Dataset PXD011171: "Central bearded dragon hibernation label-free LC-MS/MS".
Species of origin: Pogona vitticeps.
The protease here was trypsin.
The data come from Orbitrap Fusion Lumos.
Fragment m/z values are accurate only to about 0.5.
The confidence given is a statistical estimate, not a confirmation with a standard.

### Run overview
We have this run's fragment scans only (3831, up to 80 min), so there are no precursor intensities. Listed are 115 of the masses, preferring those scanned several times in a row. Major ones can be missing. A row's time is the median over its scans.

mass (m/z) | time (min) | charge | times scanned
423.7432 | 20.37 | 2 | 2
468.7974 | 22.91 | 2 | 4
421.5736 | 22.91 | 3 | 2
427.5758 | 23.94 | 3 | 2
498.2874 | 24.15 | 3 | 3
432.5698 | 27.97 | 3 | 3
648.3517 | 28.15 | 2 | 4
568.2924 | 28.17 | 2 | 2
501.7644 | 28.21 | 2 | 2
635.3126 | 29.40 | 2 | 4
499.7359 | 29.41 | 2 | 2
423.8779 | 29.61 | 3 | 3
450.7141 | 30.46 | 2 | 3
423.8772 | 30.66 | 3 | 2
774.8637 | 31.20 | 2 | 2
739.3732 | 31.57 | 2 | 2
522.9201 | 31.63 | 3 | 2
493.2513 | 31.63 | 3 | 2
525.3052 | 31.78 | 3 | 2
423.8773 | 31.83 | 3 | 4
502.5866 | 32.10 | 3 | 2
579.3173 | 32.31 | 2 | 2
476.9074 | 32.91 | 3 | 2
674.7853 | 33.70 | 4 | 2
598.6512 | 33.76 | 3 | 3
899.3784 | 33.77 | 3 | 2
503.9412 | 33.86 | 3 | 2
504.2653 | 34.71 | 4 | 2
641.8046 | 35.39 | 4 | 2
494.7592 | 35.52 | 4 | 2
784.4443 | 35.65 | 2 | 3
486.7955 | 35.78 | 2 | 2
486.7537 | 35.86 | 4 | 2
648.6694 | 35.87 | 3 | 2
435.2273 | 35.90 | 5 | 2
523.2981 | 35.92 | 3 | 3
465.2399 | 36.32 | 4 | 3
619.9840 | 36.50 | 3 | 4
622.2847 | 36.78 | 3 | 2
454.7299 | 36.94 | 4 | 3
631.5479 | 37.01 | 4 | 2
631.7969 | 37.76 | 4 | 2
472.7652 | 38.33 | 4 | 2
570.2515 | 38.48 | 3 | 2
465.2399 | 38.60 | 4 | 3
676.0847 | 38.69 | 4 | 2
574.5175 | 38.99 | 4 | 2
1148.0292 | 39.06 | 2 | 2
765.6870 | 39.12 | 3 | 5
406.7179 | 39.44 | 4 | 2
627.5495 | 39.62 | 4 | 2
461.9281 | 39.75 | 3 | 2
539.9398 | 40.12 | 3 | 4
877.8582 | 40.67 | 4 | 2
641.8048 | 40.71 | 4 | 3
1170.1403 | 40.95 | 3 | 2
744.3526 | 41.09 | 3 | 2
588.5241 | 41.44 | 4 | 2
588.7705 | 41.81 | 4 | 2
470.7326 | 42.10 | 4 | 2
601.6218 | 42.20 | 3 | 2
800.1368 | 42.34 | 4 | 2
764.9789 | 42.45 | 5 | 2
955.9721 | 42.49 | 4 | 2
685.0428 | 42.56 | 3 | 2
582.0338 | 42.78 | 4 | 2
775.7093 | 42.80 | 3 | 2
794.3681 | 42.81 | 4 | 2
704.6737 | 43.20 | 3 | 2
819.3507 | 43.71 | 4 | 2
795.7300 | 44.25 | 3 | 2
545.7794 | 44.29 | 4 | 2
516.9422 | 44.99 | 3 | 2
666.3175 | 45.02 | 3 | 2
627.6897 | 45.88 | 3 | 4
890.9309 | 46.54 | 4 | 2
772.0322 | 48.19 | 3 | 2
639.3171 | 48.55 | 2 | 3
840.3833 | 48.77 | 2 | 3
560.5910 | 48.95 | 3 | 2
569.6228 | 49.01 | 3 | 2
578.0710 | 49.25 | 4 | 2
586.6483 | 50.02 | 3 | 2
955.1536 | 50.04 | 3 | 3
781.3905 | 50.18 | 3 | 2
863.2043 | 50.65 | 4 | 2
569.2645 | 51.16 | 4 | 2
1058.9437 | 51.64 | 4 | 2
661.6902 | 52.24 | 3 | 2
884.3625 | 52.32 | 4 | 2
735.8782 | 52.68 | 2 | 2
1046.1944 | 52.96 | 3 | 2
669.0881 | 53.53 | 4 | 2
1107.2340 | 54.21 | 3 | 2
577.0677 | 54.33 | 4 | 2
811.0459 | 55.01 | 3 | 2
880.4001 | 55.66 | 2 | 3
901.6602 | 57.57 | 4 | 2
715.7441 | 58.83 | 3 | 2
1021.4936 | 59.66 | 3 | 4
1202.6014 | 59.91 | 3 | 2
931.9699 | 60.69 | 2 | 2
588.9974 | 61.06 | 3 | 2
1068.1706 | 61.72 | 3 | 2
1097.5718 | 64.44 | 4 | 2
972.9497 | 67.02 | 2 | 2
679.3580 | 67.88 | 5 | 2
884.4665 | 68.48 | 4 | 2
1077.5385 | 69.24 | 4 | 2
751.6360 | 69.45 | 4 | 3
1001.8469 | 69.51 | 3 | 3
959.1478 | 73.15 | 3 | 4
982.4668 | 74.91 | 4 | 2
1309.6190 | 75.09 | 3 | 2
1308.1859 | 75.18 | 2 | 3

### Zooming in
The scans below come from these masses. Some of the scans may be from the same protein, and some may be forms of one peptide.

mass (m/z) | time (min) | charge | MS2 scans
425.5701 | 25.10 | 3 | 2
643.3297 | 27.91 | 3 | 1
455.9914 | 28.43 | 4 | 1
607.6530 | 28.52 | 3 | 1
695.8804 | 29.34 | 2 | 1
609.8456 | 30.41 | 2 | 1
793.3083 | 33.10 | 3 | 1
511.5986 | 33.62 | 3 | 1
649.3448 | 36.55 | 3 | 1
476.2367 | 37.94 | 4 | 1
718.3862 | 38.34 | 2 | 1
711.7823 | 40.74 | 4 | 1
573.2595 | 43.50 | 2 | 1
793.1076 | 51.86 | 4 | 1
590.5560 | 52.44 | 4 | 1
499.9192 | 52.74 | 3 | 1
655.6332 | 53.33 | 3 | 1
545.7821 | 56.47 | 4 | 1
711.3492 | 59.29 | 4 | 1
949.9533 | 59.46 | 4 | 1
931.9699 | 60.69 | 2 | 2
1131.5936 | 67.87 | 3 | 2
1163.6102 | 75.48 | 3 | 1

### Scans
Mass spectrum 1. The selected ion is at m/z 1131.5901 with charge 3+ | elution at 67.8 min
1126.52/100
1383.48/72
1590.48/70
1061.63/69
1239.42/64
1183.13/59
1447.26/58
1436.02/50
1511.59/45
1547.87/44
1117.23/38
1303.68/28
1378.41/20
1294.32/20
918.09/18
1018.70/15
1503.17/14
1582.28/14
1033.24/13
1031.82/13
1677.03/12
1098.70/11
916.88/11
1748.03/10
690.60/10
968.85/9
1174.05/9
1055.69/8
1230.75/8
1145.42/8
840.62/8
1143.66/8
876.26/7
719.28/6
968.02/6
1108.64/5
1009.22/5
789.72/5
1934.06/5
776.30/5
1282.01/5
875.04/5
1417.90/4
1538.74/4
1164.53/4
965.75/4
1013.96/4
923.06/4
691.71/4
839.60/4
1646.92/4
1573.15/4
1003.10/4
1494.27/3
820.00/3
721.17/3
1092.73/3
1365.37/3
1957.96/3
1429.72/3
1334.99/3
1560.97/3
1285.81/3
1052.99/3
Assigned peaks: y_9 or y_25-NH3(3+) = 916.88, b_16(2+) = 923.06, y_18(2+) = 968.02, y_19-H2O(2+) = 1009.22, y_10 = 1031.82, y_20(2+) = 1061.63, y_30(3+) = 1098.70, b_10 = 1143.66, y_12 = 1282.01, y_14-H2O = 1417.90, y_14 = 1436.02, y_26(2+) = 1447.26, y_27-H2O(2+) = 1503.17, y_27(2+) = 1511.59, y_29-H2O(2+) or y_29-NH3(2+) = 1582.28, y_16 = 1677.03, y_17 = 1748.03, y_18 = 1934.06, b_17 = 1957.96
Likeliest peptide: VLSAEEC[Carbamidomethyl]QLIQSTWAKLGPHLDKVGGEALSR
How sure: confident
Other possibilities: none found
Protein: Hemoglobin subunit alpha-D-like (LOC110089112, A0A6J0V5V6) (or a close relative)

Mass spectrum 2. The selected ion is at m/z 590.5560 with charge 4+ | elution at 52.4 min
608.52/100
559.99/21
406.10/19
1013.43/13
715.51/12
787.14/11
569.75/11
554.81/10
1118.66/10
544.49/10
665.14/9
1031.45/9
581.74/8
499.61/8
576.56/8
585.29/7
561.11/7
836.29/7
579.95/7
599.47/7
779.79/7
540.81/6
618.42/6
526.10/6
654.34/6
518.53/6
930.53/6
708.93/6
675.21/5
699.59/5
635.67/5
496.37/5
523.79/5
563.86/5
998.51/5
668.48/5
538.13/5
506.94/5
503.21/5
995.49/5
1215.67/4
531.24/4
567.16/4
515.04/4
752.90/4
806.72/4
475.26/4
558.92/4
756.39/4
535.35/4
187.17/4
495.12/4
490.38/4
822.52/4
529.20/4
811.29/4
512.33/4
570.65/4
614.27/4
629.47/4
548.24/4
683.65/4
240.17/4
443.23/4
Assigned peaks: b_2-H2O = 240.17, y_10(3+) = 406.10, y_4-NH3 = 443.23, y_9(2+) = 559.99, y_10(2+) = 608.52, b_6-H2O = 654.34, y_11(2+) = 665.14, y_12(2+) = 715.51, b_8 = 930.53, b_9-H2O = 1013.43, b_9 = 1031.45, y_9 = 1118.66, y_10 = 1215.67
Likeliest peptide: EKLGEDEETIPPEYRLIEAK
How sure: probable
Other possibilities: none found
Protein: Calpastatin (CAST, A0A6J0TK89)

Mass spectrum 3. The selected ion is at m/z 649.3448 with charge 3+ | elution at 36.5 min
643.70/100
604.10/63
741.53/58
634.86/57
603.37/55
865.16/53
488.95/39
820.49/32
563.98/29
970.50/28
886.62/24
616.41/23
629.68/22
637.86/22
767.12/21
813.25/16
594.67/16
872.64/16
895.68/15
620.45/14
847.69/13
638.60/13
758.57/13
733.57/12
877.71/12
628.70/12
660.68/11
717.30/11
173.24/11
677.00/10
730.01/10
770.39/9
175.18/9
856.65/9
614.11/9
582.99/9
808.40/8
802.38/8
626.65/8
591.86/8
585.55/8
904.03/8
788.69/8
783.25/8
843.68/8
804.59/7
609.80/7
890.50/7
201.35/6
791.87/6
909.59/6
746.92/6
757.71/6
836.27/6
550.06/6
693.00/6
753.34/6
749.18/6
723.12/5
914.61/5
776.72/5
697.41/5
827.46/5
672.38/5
Assigned peaks: a_2 = 173.24, y_1 = 175.18, b_2 = 201.35, y_8(2+) = 488.95, b_10(2+) or y_14(3+) = 563.98, y_15(3+) = 582.99, y_10(2+) = 603.37, b_6 = 626.65, prec-H2O(3+) = 643.70, b_12(2+) = 677.00, y_12(2+) = 717.30, b_7 = 741.53, b_14(2+) = 749.18, y_13(2+) = 767.12, b_15(2+) = 813.25, y_7 = 820.49, b_16-H2O(2+) = 877.71, b_16(2+) = 886.62, b_9 = 970.50
Likeliest peptide: TVGRVIDNDRPEGSKFR
How sure: confident
Other possibilities: none found
Protein: Cadherin-13 (CDH13, A0A6J0UAB1)

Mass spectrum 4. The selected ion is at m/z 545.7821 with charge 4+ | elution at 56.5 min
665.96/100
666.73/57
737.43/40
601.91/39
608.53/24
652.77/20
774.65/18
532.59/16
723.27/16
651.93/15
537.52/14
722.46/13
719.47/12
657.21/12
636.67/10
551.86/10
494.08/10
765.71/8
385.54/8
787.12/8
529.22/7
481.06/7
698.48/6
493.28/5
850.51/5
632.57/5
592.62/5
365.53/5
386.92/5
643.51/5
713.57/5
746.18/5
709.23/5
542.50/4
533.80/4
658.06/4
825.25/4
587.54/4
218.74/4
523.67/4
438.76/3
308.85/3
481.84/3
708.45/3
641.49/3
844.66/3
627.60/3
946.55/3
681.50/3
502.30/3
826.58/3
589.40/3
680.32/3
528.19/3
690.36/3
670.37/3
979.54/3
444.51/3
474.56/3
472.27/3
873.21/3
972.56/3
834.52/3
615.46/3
Assigned peaks: b_3 = 385.54, y_5 = 493.28, b_4 = 532.59, b_9(2+) = 537.52, y_6 = 608.53, b_5-H2O = 615.46, b_11-H2O(2+) = 657.21, b_11(2+) = 665.96, b_6 = 690.36, y_7-H2O = 719.47, b_12(2+) = 722.46, y_7 = 737.43, y_13(2+) = 746.18, y_14-H2O(2+) = 765.71, y_14(2+) = 774.65, b_13(2+) = 787.12, y_15(2+) = 825.25, b_14(2+) = 844.66, y_8 = 850.51, b_15(2+) = 873.21, y_9 = 979.54
Likeliest peptide: RIDFTGNRIQEIEDGAFAK
How sure: confident
Other possibilities: none found
Protein: Mimecan (OGN, A0A6J0UNM0)

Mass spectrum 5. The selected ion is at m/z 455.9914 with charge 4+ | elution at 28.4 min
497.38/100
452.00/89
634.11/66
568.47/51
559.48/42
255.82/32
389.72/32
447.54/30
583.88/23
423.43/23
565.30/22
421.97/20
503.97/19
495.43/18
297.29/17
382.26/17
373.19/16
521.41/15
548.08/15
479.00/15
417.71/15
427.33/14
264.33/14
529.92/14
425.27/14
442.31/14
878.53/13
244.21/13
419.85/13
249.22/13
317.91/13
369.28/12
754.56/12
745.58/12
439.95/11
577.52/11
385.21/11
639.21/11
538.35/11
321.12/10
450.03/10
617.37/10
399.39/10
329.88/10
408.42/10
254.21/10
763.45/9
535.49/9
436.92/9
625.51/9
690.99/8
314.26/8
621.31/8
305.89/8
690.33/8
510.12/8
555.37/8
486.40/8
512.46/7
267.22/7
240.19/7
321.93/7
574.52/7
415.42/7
Assigned peaks: y_2 = 244.21, b_3 = 314.26, y_3-H2O or y_6(2+) = 382.26, b_7(2+) = 408.42, b_4-NH3 = 425.27, y_7(2+) = 439.95, b_4 = 442.31, y_4 = 497.38, y_8(2+) = 503.97, b_9(2+) = 529.92, b_5-NH3 = 538.35, b_5 = 555.37, y_9(2+) = 568.47, y_5-NH3 = 617.37, y_10(2+) or y_5 = 634.11, y_11(2+) = 690.33, y_12(2+) = 754.56, y_6 = 763.45, y_7 = 878.53
Likeliest peptide: KGKQIMEQDEHPRPK
How sure: confident
Other possibilities: none found
Protein: 3-ketoacyl-CoA thiolase, mitochondrial (ACAA2, A0A6J0VCB2)

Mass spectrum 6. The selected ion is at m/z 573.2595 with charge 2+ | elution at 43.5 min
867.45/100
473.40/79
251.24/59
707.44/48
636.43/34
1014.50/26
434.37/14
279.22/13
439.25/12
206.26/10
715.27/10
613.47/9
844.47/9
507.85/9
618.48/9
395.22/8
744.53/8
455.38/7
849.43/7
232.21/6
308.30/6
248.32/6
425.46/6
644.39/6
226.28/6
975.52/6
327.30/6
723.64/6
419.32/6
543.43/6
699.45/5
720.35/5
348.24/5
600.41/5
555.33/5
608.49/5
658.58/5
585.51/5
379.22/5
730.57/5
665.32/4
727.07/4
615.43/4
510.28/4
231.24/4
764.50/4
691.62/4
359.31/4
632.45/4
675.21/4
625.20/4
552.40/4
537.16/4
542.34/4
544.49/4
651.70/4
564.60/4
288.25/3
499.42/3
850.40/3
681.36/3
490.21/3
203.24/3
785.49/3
Assigned peaks: y_2-NH3 = 231.24, y_2 = 248.32, a_2 = 251.24, b_2 = 279.22, y_3-NH3 = 359.31, y_7(2+) = 434.37, b_3 = 439.25, y_4-H2O = 455.38, y_4 = 473.40, y_8(2+) = 507.85, b_4 = 510.28, y_5-H2O = 618.48, y_5 = 636.43, y_6 = 707.44, y_7-H2O = 849.43, y_7 = 867.45, y_8 = 1014.50
Likeliest peptide: MFC[Carbamidomethyl]AYPQTK
How sure: confident
Other possibilities: none found
Protein: Hemoglobin subunit alpha-D-like (LOC110089112, A0A6J0V5V6) (or a close relative)

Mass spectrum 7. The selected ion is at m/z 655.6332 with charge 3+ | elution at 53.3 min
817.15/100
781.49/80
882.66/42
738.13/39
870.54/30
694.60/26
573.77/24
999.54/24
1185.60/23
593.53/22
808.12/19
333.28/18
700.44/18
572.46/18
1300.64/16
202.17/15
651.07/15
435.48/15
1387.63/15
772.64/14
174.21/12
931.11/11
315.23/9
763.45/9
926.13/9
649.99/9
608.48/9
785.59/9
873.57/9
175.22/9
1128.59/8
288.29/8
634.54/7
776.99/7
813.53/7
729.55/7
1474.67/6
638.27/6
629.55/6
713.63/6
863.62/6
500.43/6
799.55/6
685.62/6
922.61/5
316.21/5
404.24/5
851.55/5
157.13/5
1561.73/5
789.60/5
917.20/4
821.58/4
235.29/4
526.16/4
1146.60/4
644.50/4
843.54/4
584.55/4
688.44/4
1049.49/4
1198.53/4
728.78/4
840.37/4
Assigned peaks: y_1-H2O = 157.13, a_2 = 174.21, b_2 = 202.17, y_2 = 288.29, b_3-H2O = 315.23, b_3 or b_7(2+) = 333.28, b_4 = 404.24, y_8(2+) = 500.43, y_4 = 572.46, y_10(2+) = 593.53, prec-H2O(3+) = 649.99, y_11(2+) = 651.07, b_14-H2O(2+) = 688.44, y_12(2+) = 694.60, y_5 = 700.44, y_13(2+) = 738.13, y_14-H2O(2+) = 772.64, y_14(2+) = 781.49, y_15-H2O(2+) = 808.12, y_6 = 813.53, y_15(2+) = 817.15, y_7 = 870.54, y_16-H2O(2+) = 873.57, y_16(2+) = 882.66, y_17(2+) = 926.13, y_8 = 999.54, y_9 = 1128.59, y_10 = 1185.60, y_11 = 1300.64, y_12 = 1387.63, y_13 = 1474.67, y_14 = 1561.73
Likeliest peptide: NSMASSSDGEEGLQHFLR
How sure: confident
Other possibilities: none found
Protein: Popeye domain-containing protein 1 isoform X1 (POPDC1, A0A6J0SH70)

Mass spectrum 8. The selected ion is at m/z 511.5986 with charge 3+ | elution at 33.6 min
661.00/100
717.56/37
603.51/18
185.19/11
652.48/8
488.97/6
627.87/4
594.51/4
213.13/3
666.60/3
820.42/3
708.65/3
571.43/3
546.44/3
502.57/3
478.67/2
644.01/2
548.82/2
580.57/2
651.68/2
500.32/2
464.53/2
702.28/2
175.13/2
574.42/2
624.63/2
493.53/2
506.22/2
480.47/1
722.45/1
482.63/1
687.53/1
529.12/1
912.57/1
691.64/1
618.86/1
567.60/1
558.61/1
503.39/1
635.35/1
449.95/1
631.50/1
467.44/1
Compared with scan 3, the neutral mass is about 413.24 Da lighter. Recurring here: scan 3's y_7, y_8(2+), y_10(2+) and y_12(2+). Moved by the same mass: that scan's b_6 to 213.13 (b_2 here).
Assigned peaks: a_2 = 185.19, b_2 = 213.13, y_12(3+) = 478.67, y_8(2+) = 488.97, y_9(2+) = 546.44, y_10(2+) = 603.51, y_11(2+) = 661.00, y_12(2+) = 717.56, y_7 = 820.42
Likeliest peptide: VIDNDRPEGSKFR
How sure: confident
Other possibilities: none found
Protein: Cadherin-13 (CDH13, A0A6J0UAB1)

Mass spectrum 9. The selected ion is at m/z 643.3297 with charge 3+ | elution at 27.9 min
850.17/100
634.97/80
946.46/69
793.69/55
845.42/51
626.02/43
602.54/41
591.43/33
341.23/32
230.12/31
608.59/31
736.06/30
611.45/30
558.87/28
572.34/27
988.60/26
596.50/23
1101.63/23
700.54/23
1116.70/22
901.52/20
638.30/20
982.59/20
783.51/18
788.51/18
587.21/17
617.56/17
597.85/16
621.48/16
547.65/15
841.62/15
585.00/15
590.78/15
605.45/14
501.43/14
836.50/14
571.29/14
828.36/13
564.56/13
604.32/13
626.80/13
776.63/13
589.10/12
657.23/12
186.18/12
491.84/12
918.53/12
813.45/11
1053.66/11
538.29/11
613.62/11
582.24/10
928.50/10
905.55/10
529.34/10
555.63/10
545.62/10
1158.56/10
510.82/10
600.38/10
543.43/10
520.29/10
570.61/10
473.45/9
Assigned peaks: b_2 = 230.12, y_8(2+) = 491.84, b_5 = 529.34, b_11(2+) = 590.78, y_11(2+) = 657.23, y_12(2+) = 700.54, y_13(2+) = 736.06, y_14(2+) = 793.69, y_7-NH3 = 828.36, y_7 = 845.42, y_15(2+) = 850.17, b_9-H2O = 928.50, b_9 = 946.46, y_8 = 982.59
Likeliest peptide: TQLDASTTKHPSEEKQK
How sure: confident
Other possibilities: none found
Protein: Calpastatin (CAST, A0A6J0TK89)

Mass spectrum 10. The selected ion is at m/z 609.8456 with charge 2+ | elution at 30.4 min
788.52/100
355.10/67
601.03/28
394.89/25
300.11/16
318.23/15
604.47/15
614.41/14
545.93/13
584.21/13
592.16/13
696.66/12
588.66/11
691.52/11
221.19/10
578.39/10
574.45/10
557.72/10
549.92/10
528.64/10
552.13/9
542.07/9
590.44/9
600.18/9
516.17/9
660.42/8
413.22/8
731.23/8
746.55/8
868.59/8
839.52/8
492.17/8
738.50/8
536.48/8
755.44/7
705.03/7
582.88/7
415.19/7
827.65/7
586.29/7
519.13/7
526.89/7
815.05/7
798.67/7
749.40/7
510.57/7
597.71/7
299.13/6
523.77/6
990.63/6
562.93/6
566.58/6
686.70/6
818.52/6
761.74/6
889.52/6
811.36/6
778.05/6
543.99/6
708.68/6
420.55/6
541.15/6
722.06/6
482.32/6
Assigned peaks: b_3-H2O = 300.11, b_3 = 318.23, y_6(2+) = 394.89, b_4-H2O = 413.22, prec-H2O(2+) = 601.03, y_5 = 691.52, y_6 = 788.52
Likeliest peptide: ESTIPPKYRK
How sure: probable
Other possibilities: none found
Protein: Calpastatin (CAST, A0A6J0TK89)

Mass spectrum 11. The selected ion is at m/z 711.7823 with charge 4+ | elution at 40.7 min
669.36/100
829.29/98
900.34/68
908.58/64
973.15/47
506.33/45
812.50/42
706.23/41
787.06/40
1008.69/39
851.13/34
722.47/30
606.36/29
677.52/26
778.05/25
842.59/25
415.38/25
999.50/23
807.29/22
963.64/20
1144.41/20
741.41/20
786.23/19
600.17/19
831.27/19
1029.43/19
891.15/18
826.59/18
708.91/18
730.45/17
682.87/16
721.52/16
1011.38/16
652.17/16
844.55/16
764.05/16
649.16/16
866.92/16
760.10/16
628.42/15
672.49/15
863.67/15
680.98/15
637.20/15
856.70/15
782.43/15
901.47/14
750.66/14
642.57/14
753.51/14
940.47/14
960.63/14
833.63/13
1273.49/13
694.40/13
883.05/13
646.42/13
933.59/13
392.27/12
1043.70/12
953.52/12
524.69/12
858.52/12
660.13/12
Assigned peaks: y_3 = 392.27, y_6(2+) = 415.38, y_4 = 506.33, b_6 = 628.42, y_5 = 669.36, b_13(2+) = 722.47, b_7 = 741.41, b_8 = 812.50, y_6 = 829.29, y_21(3+) = 833.63, b_15(2+) = 851.13, y_7 = 900.34, y_7 iso1 = 901.47, b_16(2+) = 908.58, b_9 = 940.47, b_17(2+) = 973.15, b_18(2+) = 1008.69, y_8 = 1029.43, y_9 = 1144.41, y_10 = 1273.49
Likeliest peptide: C[Carbamidomethyl]GESGHLAKDC[Carbamidomethyl]DLQEDEAC[Carbamidomethyl]YNC[Carbamidomethyl]GR
How sure: confident
Other possibilities: none found
Protein: CCHC-type zinc finger nucleic acid binding protein (CNBP, A0A6J0UBS2)

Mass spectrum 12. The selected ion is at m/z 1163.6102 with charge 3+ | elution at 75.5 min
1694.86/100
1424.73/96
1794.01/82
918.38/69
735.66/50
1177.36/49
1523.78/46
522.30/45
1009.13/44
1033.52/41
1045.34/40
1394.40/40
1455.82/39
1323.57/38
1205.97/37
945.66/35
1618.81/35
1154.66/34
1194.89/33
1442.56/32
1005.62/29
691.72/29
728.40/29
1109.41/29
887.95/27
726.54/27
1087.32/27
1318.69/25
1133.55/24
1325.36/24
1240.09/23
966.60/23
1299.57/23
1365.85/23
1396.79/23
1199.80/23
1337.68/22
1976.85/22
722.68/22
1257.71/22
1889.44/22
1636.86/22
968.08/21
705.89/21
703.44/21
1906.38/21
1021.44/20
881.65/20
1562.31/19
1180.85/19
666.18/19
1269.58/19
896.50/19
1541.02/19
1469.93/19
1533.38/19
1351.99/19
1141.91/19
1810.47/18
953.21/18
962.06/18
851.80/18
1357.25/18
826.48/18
Assigned peaks: y_4 = 522.30, b_8 = 728.40, b_15(2+) = 735.66, y_9 = 1005.62, b_21(2+) = 1033.52, b_12 = 1154.66, y_24(2+) = 1337.68, b_14-NH3 = 1365.85, y_12 = 1424.73, b_15 = 1469.93, y_13 = 1523.78, y_15 = 1694.86, y_16 = 1794.01
Likeliest peptide: SALSAGKISPEIIDSLIVGNVMQC[Carbamidomethyl]SPDAIYLAR
How sure: probable
Other possibilities: none found
Protein: 3-ketoacyl-CoA thiolase, mitochondrial (ACAA2, A0A6J0VCB2)

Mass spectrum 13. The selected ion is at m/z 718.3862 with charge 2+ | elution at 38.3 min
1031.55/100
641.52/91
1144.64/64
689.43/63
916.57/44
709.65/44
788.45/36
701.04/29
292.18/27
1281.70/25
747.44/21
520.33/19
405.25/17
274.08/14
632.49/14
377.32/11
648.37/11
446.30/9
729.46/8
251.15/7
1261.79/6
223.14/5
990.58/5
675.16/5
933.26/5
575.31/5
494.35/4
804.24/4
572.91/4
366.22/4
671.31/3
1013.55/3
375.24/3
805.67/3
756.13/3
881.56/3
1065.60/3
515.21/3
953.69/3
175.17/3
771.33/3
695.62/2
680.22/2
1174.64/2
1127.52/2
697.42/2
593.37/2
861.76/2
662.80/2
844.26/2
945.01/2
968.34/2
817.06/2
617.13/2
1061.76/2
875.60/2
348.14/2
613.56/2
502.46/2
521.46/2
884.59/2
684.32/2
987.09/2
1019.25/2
Assigned peaks: y_1 = 175.17, b_3-H2O = 274.08, b_3 = 292.18, y_3 = 375.24, a_4 = 377.32, b_4 = 405.25, y_4 = 446.30, b_5 = 520.33, b_5 iso1 = 521.46, y_11(2+) = 572.91, y_5 = 575.31, y_6 or y_12-H2O(2+) = 632.49, y_12(2+) = 641.52, b_6 = 648.37, y_7-H2O = 671.31, y_7 = 689.43, prec-H2O(2+) = 709.65, b_7-H2O = 729.46, b_7 = 747.44, y_8-NH3 = 771.33, y_8 = 788.45, y_9 = 916.57, b_10 = 990.58, y_10-H2O = 1013.55, y_10 = 1031.55, y_11 = 1144.64, b_12 = 1174.64, b_13 = 1261.79, y_12 = 1281.70
Likeliest peptide: GPHLDKVGGEALSR
How sure: confident
Other possibilities: none found
Protein: Hemoglobin subunit alpha-D-like (LOC110089112, A0A6J0V5V6) (or a close relative)

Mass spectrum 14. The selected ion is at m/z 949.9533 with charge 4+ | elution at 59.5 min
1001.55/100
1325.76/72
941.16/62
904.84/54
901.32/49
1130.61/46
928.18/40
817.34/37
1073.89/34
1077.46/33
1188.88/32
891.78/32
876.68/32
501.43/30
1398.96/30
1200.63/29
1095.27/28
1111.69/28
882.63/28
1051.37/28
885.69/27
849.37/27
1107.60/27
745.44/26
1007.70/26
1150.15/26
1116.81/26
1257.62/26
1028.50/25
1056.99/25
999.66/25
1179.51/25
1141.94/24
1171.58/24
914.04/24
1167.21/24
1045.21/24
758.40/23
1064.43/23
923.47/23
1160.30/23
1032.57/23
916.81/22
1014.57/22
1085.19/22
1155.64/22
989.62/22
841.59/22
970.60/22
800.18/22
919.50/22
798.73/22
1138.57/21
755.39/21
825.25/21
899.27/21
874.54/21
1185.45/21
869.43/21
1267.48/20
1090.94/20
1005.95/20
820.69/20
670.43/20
Assigned peaks: y_10(2+) = 501.43, y_7 = 670.43, b_7 = 745.44, y_8 = 817.34, b_17(2+) = 901.32, y_10 = 1001.55, b_9 = 1028.50, y_11-H2O = 1130.61, b_11 = 1200.63, b_12 = 1257.62, b_26(2+) = 1398.96
Likeliest peptide: GFVVRDAPWTAGNTEKAPDMSSSEDFPSFGAQVAPK
How sure: probable
Other possibilities: none found
Protein: Vigilin (HDLBP, A0A6J0T028)

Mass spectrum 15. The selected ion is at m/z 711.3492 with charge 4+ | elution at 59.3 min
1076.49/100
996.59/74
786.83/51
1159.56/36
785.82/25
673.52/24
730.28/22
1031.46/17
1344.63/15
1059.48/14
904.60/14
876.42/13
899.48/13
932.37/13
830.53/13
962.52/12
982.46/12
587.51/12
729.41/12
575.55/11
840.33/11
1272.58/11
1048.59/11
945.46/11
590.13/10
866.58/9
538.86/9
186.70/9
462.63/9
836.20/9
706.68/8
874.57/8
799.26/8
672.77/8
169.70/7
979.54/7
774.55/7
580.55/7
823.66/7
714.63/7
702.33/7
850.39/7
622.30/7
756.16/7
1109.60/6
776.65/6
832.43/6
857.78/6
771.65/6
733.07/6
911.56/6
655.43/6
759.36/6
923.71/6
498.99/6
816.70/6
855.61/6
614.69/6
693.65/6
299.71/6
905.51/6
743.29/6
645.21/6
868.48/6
Assigned peaks: y_8(2+) = 498.99, b_9(2+) = 538.86, y_9(2+) = 580.55, b_10(2+) = 587.51, b_5 = 645.21, y_11(2+) = 672.77, b_12(2+) = 693.65, y_12(2+) = 729.41, b_6-NH3 = 759.36, y_13(2+) or y_20(3+) = 785.82, y_7 = 899.48, y_23(3+) = 904.60, b_8-NH3 = 945.46, b_8 = 962.52, y_8-NH3 = 979.54, y_8 = 996.59, a_9 = 1048.59, b_9-NH3 = 1059.48, b_9 = 1076.49, y_9 = 1159.56, b_11 = 1272.58, y_11 = 1344.63
Likeliest peptide: MDEIRMEGNPVILGKYPNAYMC[Carbamidomethyl]LK
How sure: confident
Other possibilities: none found
Protein: Mimecan (OGN, A0A6J0UNM0)

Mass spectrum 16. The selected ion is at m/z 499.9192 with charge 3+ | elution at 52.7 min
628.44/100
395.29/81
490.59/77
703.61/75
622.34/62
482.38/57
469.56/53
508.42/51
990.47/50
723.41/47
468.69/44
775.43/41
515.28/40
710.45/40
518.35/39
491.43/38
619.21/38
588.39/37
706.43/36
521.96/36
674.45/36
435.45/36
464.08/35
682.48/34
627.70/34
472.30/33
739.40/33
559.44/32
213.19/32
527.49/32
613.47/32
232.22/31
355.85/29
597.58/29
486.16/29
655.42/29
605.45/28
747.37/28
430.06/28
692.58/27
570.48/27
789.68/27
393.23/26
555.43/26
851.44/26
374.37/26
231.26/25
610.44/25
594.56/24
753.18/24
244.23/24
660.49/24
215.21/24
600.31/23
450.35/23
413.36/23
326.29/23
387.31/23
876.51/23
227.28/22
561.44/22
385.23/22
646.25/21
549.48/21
Assigned peaks: y_2-NH3 = 215.21, y_2 = 232.22, b_2 = 244.23, y_3 = 395.29, y_4 = 508.42, b_4 = 515.28, y_9-H2O(2+) = 561.44, y_9(2+) = 570.48, b_5-H2O = 610.44, y_5 = 622.34, y_10(2+) = 627.70, y_6 = 723.41, b_6 = 775.43, b_7 = 876.51, b_8 = 990.47
Likeliest peptide: DQDRIFTNLYGR
How sure: confident
Other possibilities: none found
Protein: NADH dehydrogenase [ubiquinone] flavoprotein 1, mitochondrial (NDUFV1, A0A6J0TPK3)

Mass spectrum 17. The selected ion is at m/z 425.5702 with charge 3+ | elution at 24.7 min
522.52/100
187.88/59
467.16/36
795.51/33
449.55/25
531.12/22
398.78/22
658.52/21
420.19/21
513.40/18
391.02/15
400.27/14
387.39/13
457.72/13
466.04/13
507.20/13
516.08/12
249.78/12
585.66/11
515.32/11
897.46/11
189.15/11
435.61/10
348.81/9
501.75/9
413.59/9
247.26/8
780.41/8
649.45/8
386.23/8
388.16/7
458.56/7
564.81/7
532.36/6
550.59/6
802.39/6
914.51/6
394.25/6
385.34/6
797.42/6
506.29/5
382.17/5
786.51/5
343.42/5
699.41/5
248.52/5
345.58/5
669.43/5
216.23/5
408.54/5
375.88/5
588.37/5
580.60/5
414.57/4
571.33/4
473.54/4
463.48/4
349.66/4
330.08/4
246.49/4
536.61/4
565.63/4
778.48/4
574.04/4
Assigned peaks: y_10(3+) = 387.39, b_8(2+) = 466.04, y_8(2+) = 467.16, y_4 = 473.54, b_9(2+) = 515.32, y_9(2+) = 531.12, b_10(2+) = 564.81, y_10(2+) = 580.60, y_6 = 658.52, y_7 = 795.51, b_7 = 802.39
Likeliest peptide: DVQHHGQKVVK
How sure: confident
Other possibilities: none found
Protein: Hemoglobin subunit alpha-D-like (LOC110089112, A0A6J0V5V6) (or a close relative)

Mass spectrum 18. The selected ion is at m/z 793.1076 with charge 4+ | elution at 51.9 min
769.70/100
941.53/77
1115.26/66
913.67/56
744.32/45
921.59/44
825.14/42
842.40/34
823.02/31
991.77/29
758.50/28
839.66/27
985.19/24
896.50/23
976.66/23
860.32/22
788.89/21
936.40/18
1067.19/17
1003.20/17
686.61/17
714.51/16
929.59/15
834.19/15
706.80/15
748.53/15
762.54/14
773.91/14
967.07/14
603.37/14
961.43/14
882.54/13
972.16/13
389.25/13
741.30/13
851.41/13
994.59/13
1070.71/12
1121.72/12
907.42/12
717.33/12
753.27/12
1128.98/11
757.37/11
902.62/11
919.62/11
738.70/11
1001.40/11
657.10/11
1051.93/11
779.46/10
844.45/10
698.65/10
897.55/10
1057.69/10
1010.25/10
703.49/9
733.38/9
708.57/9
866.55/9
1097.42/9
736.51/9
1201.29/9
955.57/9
Assigned peaks: y_12(2+) = 714.51, y_6 = 779.46, prec-H2O(4+) = 788.89, y_14(2+) = 839.66, b_7 = 842.40, b_8 = 941.53, y_16(2+) = 985.19, y_8 = 994.59, y_18(2+) = 1115.26
Likeliest peptide: TREDGPWVPYQYYSGSC[Carbamidomethyl]ENTYQKANR
How sure: probable
Other possibilities: none found
Protein: Laminin subunit gamma-1 (LAMC1, A0ABM5G9A8)

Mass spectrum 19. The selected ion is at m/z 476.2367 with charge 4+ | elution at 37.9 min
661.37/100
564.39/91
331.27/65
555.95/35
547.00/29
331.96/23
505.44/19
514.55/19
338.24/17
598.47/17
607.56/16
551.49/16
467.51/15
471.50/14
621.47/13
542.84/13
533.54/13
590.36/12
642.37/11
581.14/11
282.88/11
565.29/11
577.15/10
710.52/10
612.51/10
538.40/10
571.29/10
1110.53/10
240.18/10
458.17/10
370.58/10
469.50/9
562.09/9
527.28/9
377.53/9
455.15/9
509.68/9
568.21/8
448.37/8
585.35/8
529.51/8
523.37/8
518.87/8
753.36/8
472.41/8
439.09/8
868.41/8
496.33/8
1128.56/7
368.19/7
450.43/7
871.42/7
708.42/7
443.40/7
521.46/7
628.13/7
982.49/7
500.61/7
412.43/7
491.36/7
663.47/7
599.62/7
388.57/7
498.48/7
Assigned peaks: b_2-H2O = 240.18, y_4(2+) = 282.88, y_5(2+) = 331.27, y_2 = 338.24, b_3-H2O = 368.19, y_3 = 467.51, b_9-H2O(2+) = 505.44, b_9(2+) = 514.55, b_5-NH3 = 523.37, b_10-H2O(2+) = 555.95, y_4 = 564.39, y_4 iso1 = 565.29, b_11-H2O(2+) = 612.51, b_11(2+) = 621.47, y_5 = 661.37, y_12(2+) = 710.52, b_10-H2O = 1110.53, b_10 = 1128.56
Likeliest peptide: EKKPGEQDDTIPPEYR
How sure: probable
Other possibilities: none found
Protein: Calpastatin (CAST, A0A6J0TK89)

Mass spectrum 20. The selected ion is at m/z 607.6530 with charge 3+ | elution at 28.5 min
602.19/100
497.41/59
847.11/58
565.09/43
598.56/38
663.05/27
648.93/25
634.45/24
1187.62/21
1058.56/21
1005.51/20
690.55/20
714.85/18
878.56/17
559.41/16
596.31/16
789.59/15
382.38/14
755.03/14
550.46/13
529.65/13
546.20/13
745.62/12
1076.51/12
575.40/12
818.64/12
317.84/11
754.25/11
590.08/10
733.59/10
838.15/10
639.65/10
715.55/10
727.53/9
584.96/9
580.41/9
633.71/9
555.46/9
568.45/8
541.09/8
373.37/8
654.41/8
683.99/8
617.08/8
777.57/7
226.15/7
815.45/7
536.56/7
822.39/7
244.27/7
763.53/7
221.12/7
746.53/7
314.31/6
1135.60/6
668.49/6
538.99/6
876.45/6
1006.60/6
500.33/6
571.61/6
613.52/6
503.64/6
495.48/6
Same neutral mass as scan 5, at another charge and at about the same time. The peaks in common include scan 5's b_5, y_2, y_4, y_6, y_7, y_9(2+), y_11(2+) and y_12(2+).
Assigned peaks: y_2-H2O = 226.15, y_2 = 244.27, b_3 = 314.31, y_5(2+) = 317.84, y_6(2+) or y_3-H2O = 382.38, y_4 = 497.41, y_13(3+) = 546.20, b_5 = 555.46, y_14(3+) = 565.09, y_9(2+) = 568.45, y_10(2+) = 633.71, y_5 = 634.45, b_11(2+) = 663.05, b_6-H2O = 668.49, y_11(2+) = 690.55, y_12-H2O(2+) or y_6-H2O = 745.62, y_12(2+) = 754.25, y_6 = 763.53, b_13(2+) = 789.59, b_7 = 815.45, y_13(2+) = 818.64, b_14(2+) or y_14-H2O(2+) = 838.15, y_14(2+) = 847.11, y_7 = 878.56, b_9 = 1058.56, y_9 = 1135.60, b_10 = 1187.62
Likeliest peptide: KGKQIMEQDEHPRPK
How sure: confident
Other possibilities: none found
Protein: 3-ketoacyl-CoA thiolase, mitochondrial (ACAA2, A0A6J0VCB2)

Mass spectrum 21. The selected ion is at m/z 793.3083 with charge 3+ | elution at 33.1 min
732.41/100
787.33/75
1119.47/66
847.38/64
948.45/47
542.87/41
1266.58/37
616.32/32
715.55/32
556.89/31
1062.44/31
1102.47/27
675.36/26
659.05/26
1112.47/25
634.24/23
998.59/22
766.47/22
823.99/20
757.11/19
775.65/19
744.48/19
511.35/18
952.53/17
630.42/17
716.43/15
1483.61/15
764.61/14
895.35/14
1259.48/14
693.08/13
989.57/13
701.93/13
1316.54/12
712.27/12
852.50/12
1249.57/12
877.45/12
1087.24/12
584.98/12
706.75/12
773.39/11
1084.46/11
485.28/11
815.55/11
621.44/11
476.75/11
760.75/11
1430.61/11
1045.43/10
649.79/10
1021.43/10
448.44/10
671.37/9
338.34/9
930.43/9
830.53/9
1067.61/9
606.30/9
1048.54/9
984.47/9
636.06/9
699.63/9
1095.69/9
Assigned peaks: y_5(2+) = 338.34, b_9(2+) = 448.44, b_10(2+) = 476.75, b_11(2+) = 556.89, a_7 = 606.30, b_7-H2O = 616.32, b_12-H2O(2+) = 621.44, b_12(2+) = 630.42, b_7 or y_11(2+) = 634.24, b_13-H2O(2+) = 649.79, b_13(2+) = 659.05, y_5 = 675.36, b_14(2+) = 715.55, y_6 = 732.41, y_21(3+) = 764.61, b_15(2+) = 766.47, prec-H2O(3+) = 787.33, b_16(2+) = 823.99, y_7 = 847.38, b_17(2+) = 852.50, b_9-H2O = 877.45, b_9 = 895.35, y_8-H2O = 930.43, y_8 = 948.45, b_10 = 952.53, y_18-H2O(2+) = 989.57, y_18(2+) = 998.59, y_9-NH3 = 1045.43, y_9 = 1062.44, y_20(2+) = 1095.69, b_21(2+) or y_10-NH3 = 1102.47, b_11 = 1112.47, y_10 = 1119.47, y_11-NH3 = 1249.57, b_12 = 1259.48, y_11 = 1266.58, b_13 = 1316.54, b_14 = 1430.61, y_13 = 1483.61
Likeliest peptide: STGHGGHC[Carbamidomethyl]TGC[Carbamidomethyl]FGNTDGPNC[Carbamidomethyl]ER
How sure: confident
Other possibilities: none found
Protein: Laminin subunit gamma-1 (LAMC1, A0ABM5G9A8)

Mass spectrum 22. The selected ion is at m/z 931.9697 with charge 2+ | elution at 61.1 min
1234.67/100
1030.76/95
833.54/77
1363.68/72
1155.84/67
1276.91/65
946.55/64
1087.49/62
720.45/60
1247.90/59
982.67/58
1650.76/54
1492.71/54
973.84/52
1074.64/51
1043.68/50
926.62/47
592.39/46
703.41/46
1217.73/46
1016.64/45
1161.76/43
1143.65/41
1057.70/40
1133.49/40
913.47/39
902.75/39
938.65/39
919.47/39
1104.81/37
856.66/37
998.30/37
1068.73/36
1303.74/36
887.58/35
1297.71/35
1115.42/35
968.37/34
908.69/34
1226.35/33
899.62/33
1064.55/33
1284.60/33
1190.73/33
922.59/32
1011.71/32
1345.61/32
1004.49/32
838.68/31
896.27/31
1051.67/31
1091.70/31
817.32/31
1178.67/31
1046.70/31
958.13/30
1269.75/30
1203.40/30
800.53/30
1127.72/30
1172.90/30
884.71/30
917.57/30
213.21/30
Assigned peaks: b_2 = 213.21, y_5 = 592.39, y_6 = 720.45, y_7 = 833.54, b_8 = 917.57, y_8 = 946.55, y_9 = 1074.64, b_10 = 1143.65, y_10 = 1234.67, y_11 = 1363.68, y_12 = 1492.71, y_14 = 1650.76
Likeliest peptide: VLSAEEC[Carbamidomethyl]QLIQSTWAK
How sure: confident
Other possibilities: none found
Protein: Hemoglobin subunit alpha-D-like (LOC110089112, A0A6J0V5V6) (or a close relative)

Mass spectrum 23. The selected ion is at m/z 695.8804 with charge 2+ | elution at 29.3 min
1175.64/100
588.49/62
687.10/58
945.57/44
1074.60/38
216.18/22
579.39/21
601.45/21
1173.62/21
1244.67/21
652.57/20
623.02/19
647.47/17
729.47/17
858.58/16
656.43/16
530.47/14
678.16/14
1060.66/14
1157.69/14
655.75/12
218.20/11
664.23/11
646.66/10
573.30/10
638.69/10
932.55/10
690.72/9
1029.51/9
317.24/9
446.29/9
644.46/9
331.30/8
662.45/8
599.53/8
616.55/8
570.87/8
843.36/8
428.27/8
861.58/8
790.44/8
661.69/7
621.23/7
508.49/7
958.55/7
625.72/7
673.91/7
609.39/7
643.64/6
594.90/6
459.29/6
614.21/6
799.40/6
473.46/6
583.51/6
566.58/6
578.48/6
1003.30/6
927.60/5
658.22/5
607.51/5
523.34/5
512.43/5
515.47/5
Assigned peaks: b_2 = 216.18, y_2 = 218.20, b_3 = 317.24, y_3 = 331.30, b_4-H2O = 428.27, b_4 = 446.29, y_4 = 459.29, y_9(2+) = 473.46, y_5-H2O = 512.43, y_5 = 530.47, y_11(2+) = 588.49, y_6 = 601.45, b_12(2+) = 623.02, y_12(2+) = 652.57, b_6 = 662.45, prec-H2O(2+) = 687.10, y_7 = 729.47, b_7 = 790.44, b_8-H2O = 843.36, y_8 = 858.58, b_8 = 861.58, y_9-H2O = 927.60, b_9 = 932.55, y_9 = 945.57, b_10 = 1060.66, y_10 = 1074.60, y_11-H2O = 1157.69, b_11 = 1173.62, y_11 = 1175.64, b_12 = 1244.67
Likeliest peptide: SKTESEKAAQLAK
How sure: confident
Other possibilities: none found
Protein: Calpastatin (CAST, A0A6J0TK89)

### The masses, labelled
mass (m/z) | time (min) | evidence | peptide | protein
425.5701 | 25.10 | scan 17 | DVQHHGQKVVK | Hemoglobin subunit alpha-D-like (A0A6J0V5V6) (or a close relative)
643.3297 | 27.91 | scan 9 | TQLDASTTKHPSEEKQK | CAST
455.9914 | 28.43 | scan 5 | KGKQIMEQDEHPRPK | ACAA2
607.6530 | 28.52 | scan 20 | KGKQIMEQDEHPRPK | ACAA2
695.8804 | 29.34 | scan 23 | SKTESEKAAQLAK | CAST
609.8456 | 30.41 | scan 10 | ESTIPPKYRK | CAST
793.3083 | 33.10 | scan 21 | STGHGGHC[Carbamidomethyl]TGC[Carbamidomethyl]FGNTDGPNC[Carbamidomethyl]ER | LAMC1
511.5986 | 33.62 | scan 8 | VIDNDRPEGSKFR | CDH13
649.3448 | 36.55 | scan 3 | TVGRVIDNDRPEGSKFR | CDH13
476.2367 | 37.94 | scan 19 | EKKPGEQDDTIPPEYR | CAST
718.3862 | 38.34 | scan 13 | GPHLDKVGGEALSR | Hemoglobin subunit alpha-D-like (A0A6J0V5V6) (or a close relative)
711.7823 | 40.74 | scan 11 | C[Carbamidomethyl]GESGHLAKDC[Carbamidomethyl]DLQEDEAC[Carbamidomethyl]YNC[Carbamidomethyl]GR | CNBP
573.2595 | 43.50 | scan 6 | MFC[Carbamidomethyl]AYPQTK | Hemoglobin subunit alpha-D-like (A0A6J0V5V6) (or a close relative)
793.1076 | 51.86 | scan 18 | TREDGPWVPYQYYSGSC[Carbamidomethyl]ENTYQKANR | LAMC1
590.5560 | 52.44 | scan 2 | EKLGEDEETIPPEYRLIEAK | CAST
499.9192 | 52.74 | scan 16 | DQDRIFTNLYGR | NDUFV1
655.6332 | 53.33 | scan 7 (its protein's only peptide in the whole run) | NSMASSSDGEEGLQHFLR | POPDC1 (rests on one peptide)
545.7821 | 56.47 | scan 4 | RIDFTGNRIQEIEDGAFAK | OGN
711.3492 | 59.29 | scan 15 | MDEIRMEGNPVILGKYPNAYMC[Carbamidomethyl]LK | OGN
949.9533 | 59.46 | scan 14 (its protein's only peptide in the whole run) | GFVVRDAPWTAGNTEKAPDMSSSEDFPSFGAQVAPK | HDLBP (rests on one peptide)
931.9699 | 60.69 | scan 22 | VLSAEEC[Carbamidomethyl]QLIQSTWAK | Hemoglobin subunit alpha-D-like (A0A6J0V5V6) (or a close relative)
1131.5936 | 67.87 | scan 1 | VLSAEEC[Carbamidomethyl]QLIQSTWAKLGPHLDKVGGEALSR | Hemoglobin subunit alpha-D-like (A0A6J0V5V6) (or a close relative)
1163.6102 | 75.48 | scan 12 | SALSAGKISPEIIDSLIVGNVMQC[Carbamidomethyl]SPDAIYLAR | ACAA2

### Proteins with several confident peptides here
- Scans 1, 6, 13, 17 and 22: 5 peptides of Hemoglobin subunit alpha-D-like (LOC110089112, A0A6J0V5V6). These scans cover residues 2-41 and 55-65 of its 142 residues.
- Scans 2, 9, 10, 19 and 23: 5 peptides of Calpastatin (CAST, A0A6J0TK89). These scans cover residues 109-138, 310-319, 448-463 and 628-647 of its 885 residues.
- Scans 3 and 8: 2 peptides of Cadherin-13 (CDH13, A0A6J0UAB1). These scans cover residues 159-175 of its 712 residues.
- Scans 4 and 15: 2 peptides of Mimecan (OGN, A0A6J0UNM0). These scans cover residues 155-173 and 276-299 of its 307 residues.
- Scans 5, 12 and 20: 2 peptides of 3-ketoacyl-CoA thiolase, mitochondrial (ACAA2, A0A6J0VCB2). These scans cover residues 39-71 and 212-226 of its 397 residues.
- Scans 18 and 21: 2 peptides of Laminin subunit gamma-1 (LAMC1, A0ABM5G9A8). These scans cover residues 157-182 and 351-372 of its 1600 residues.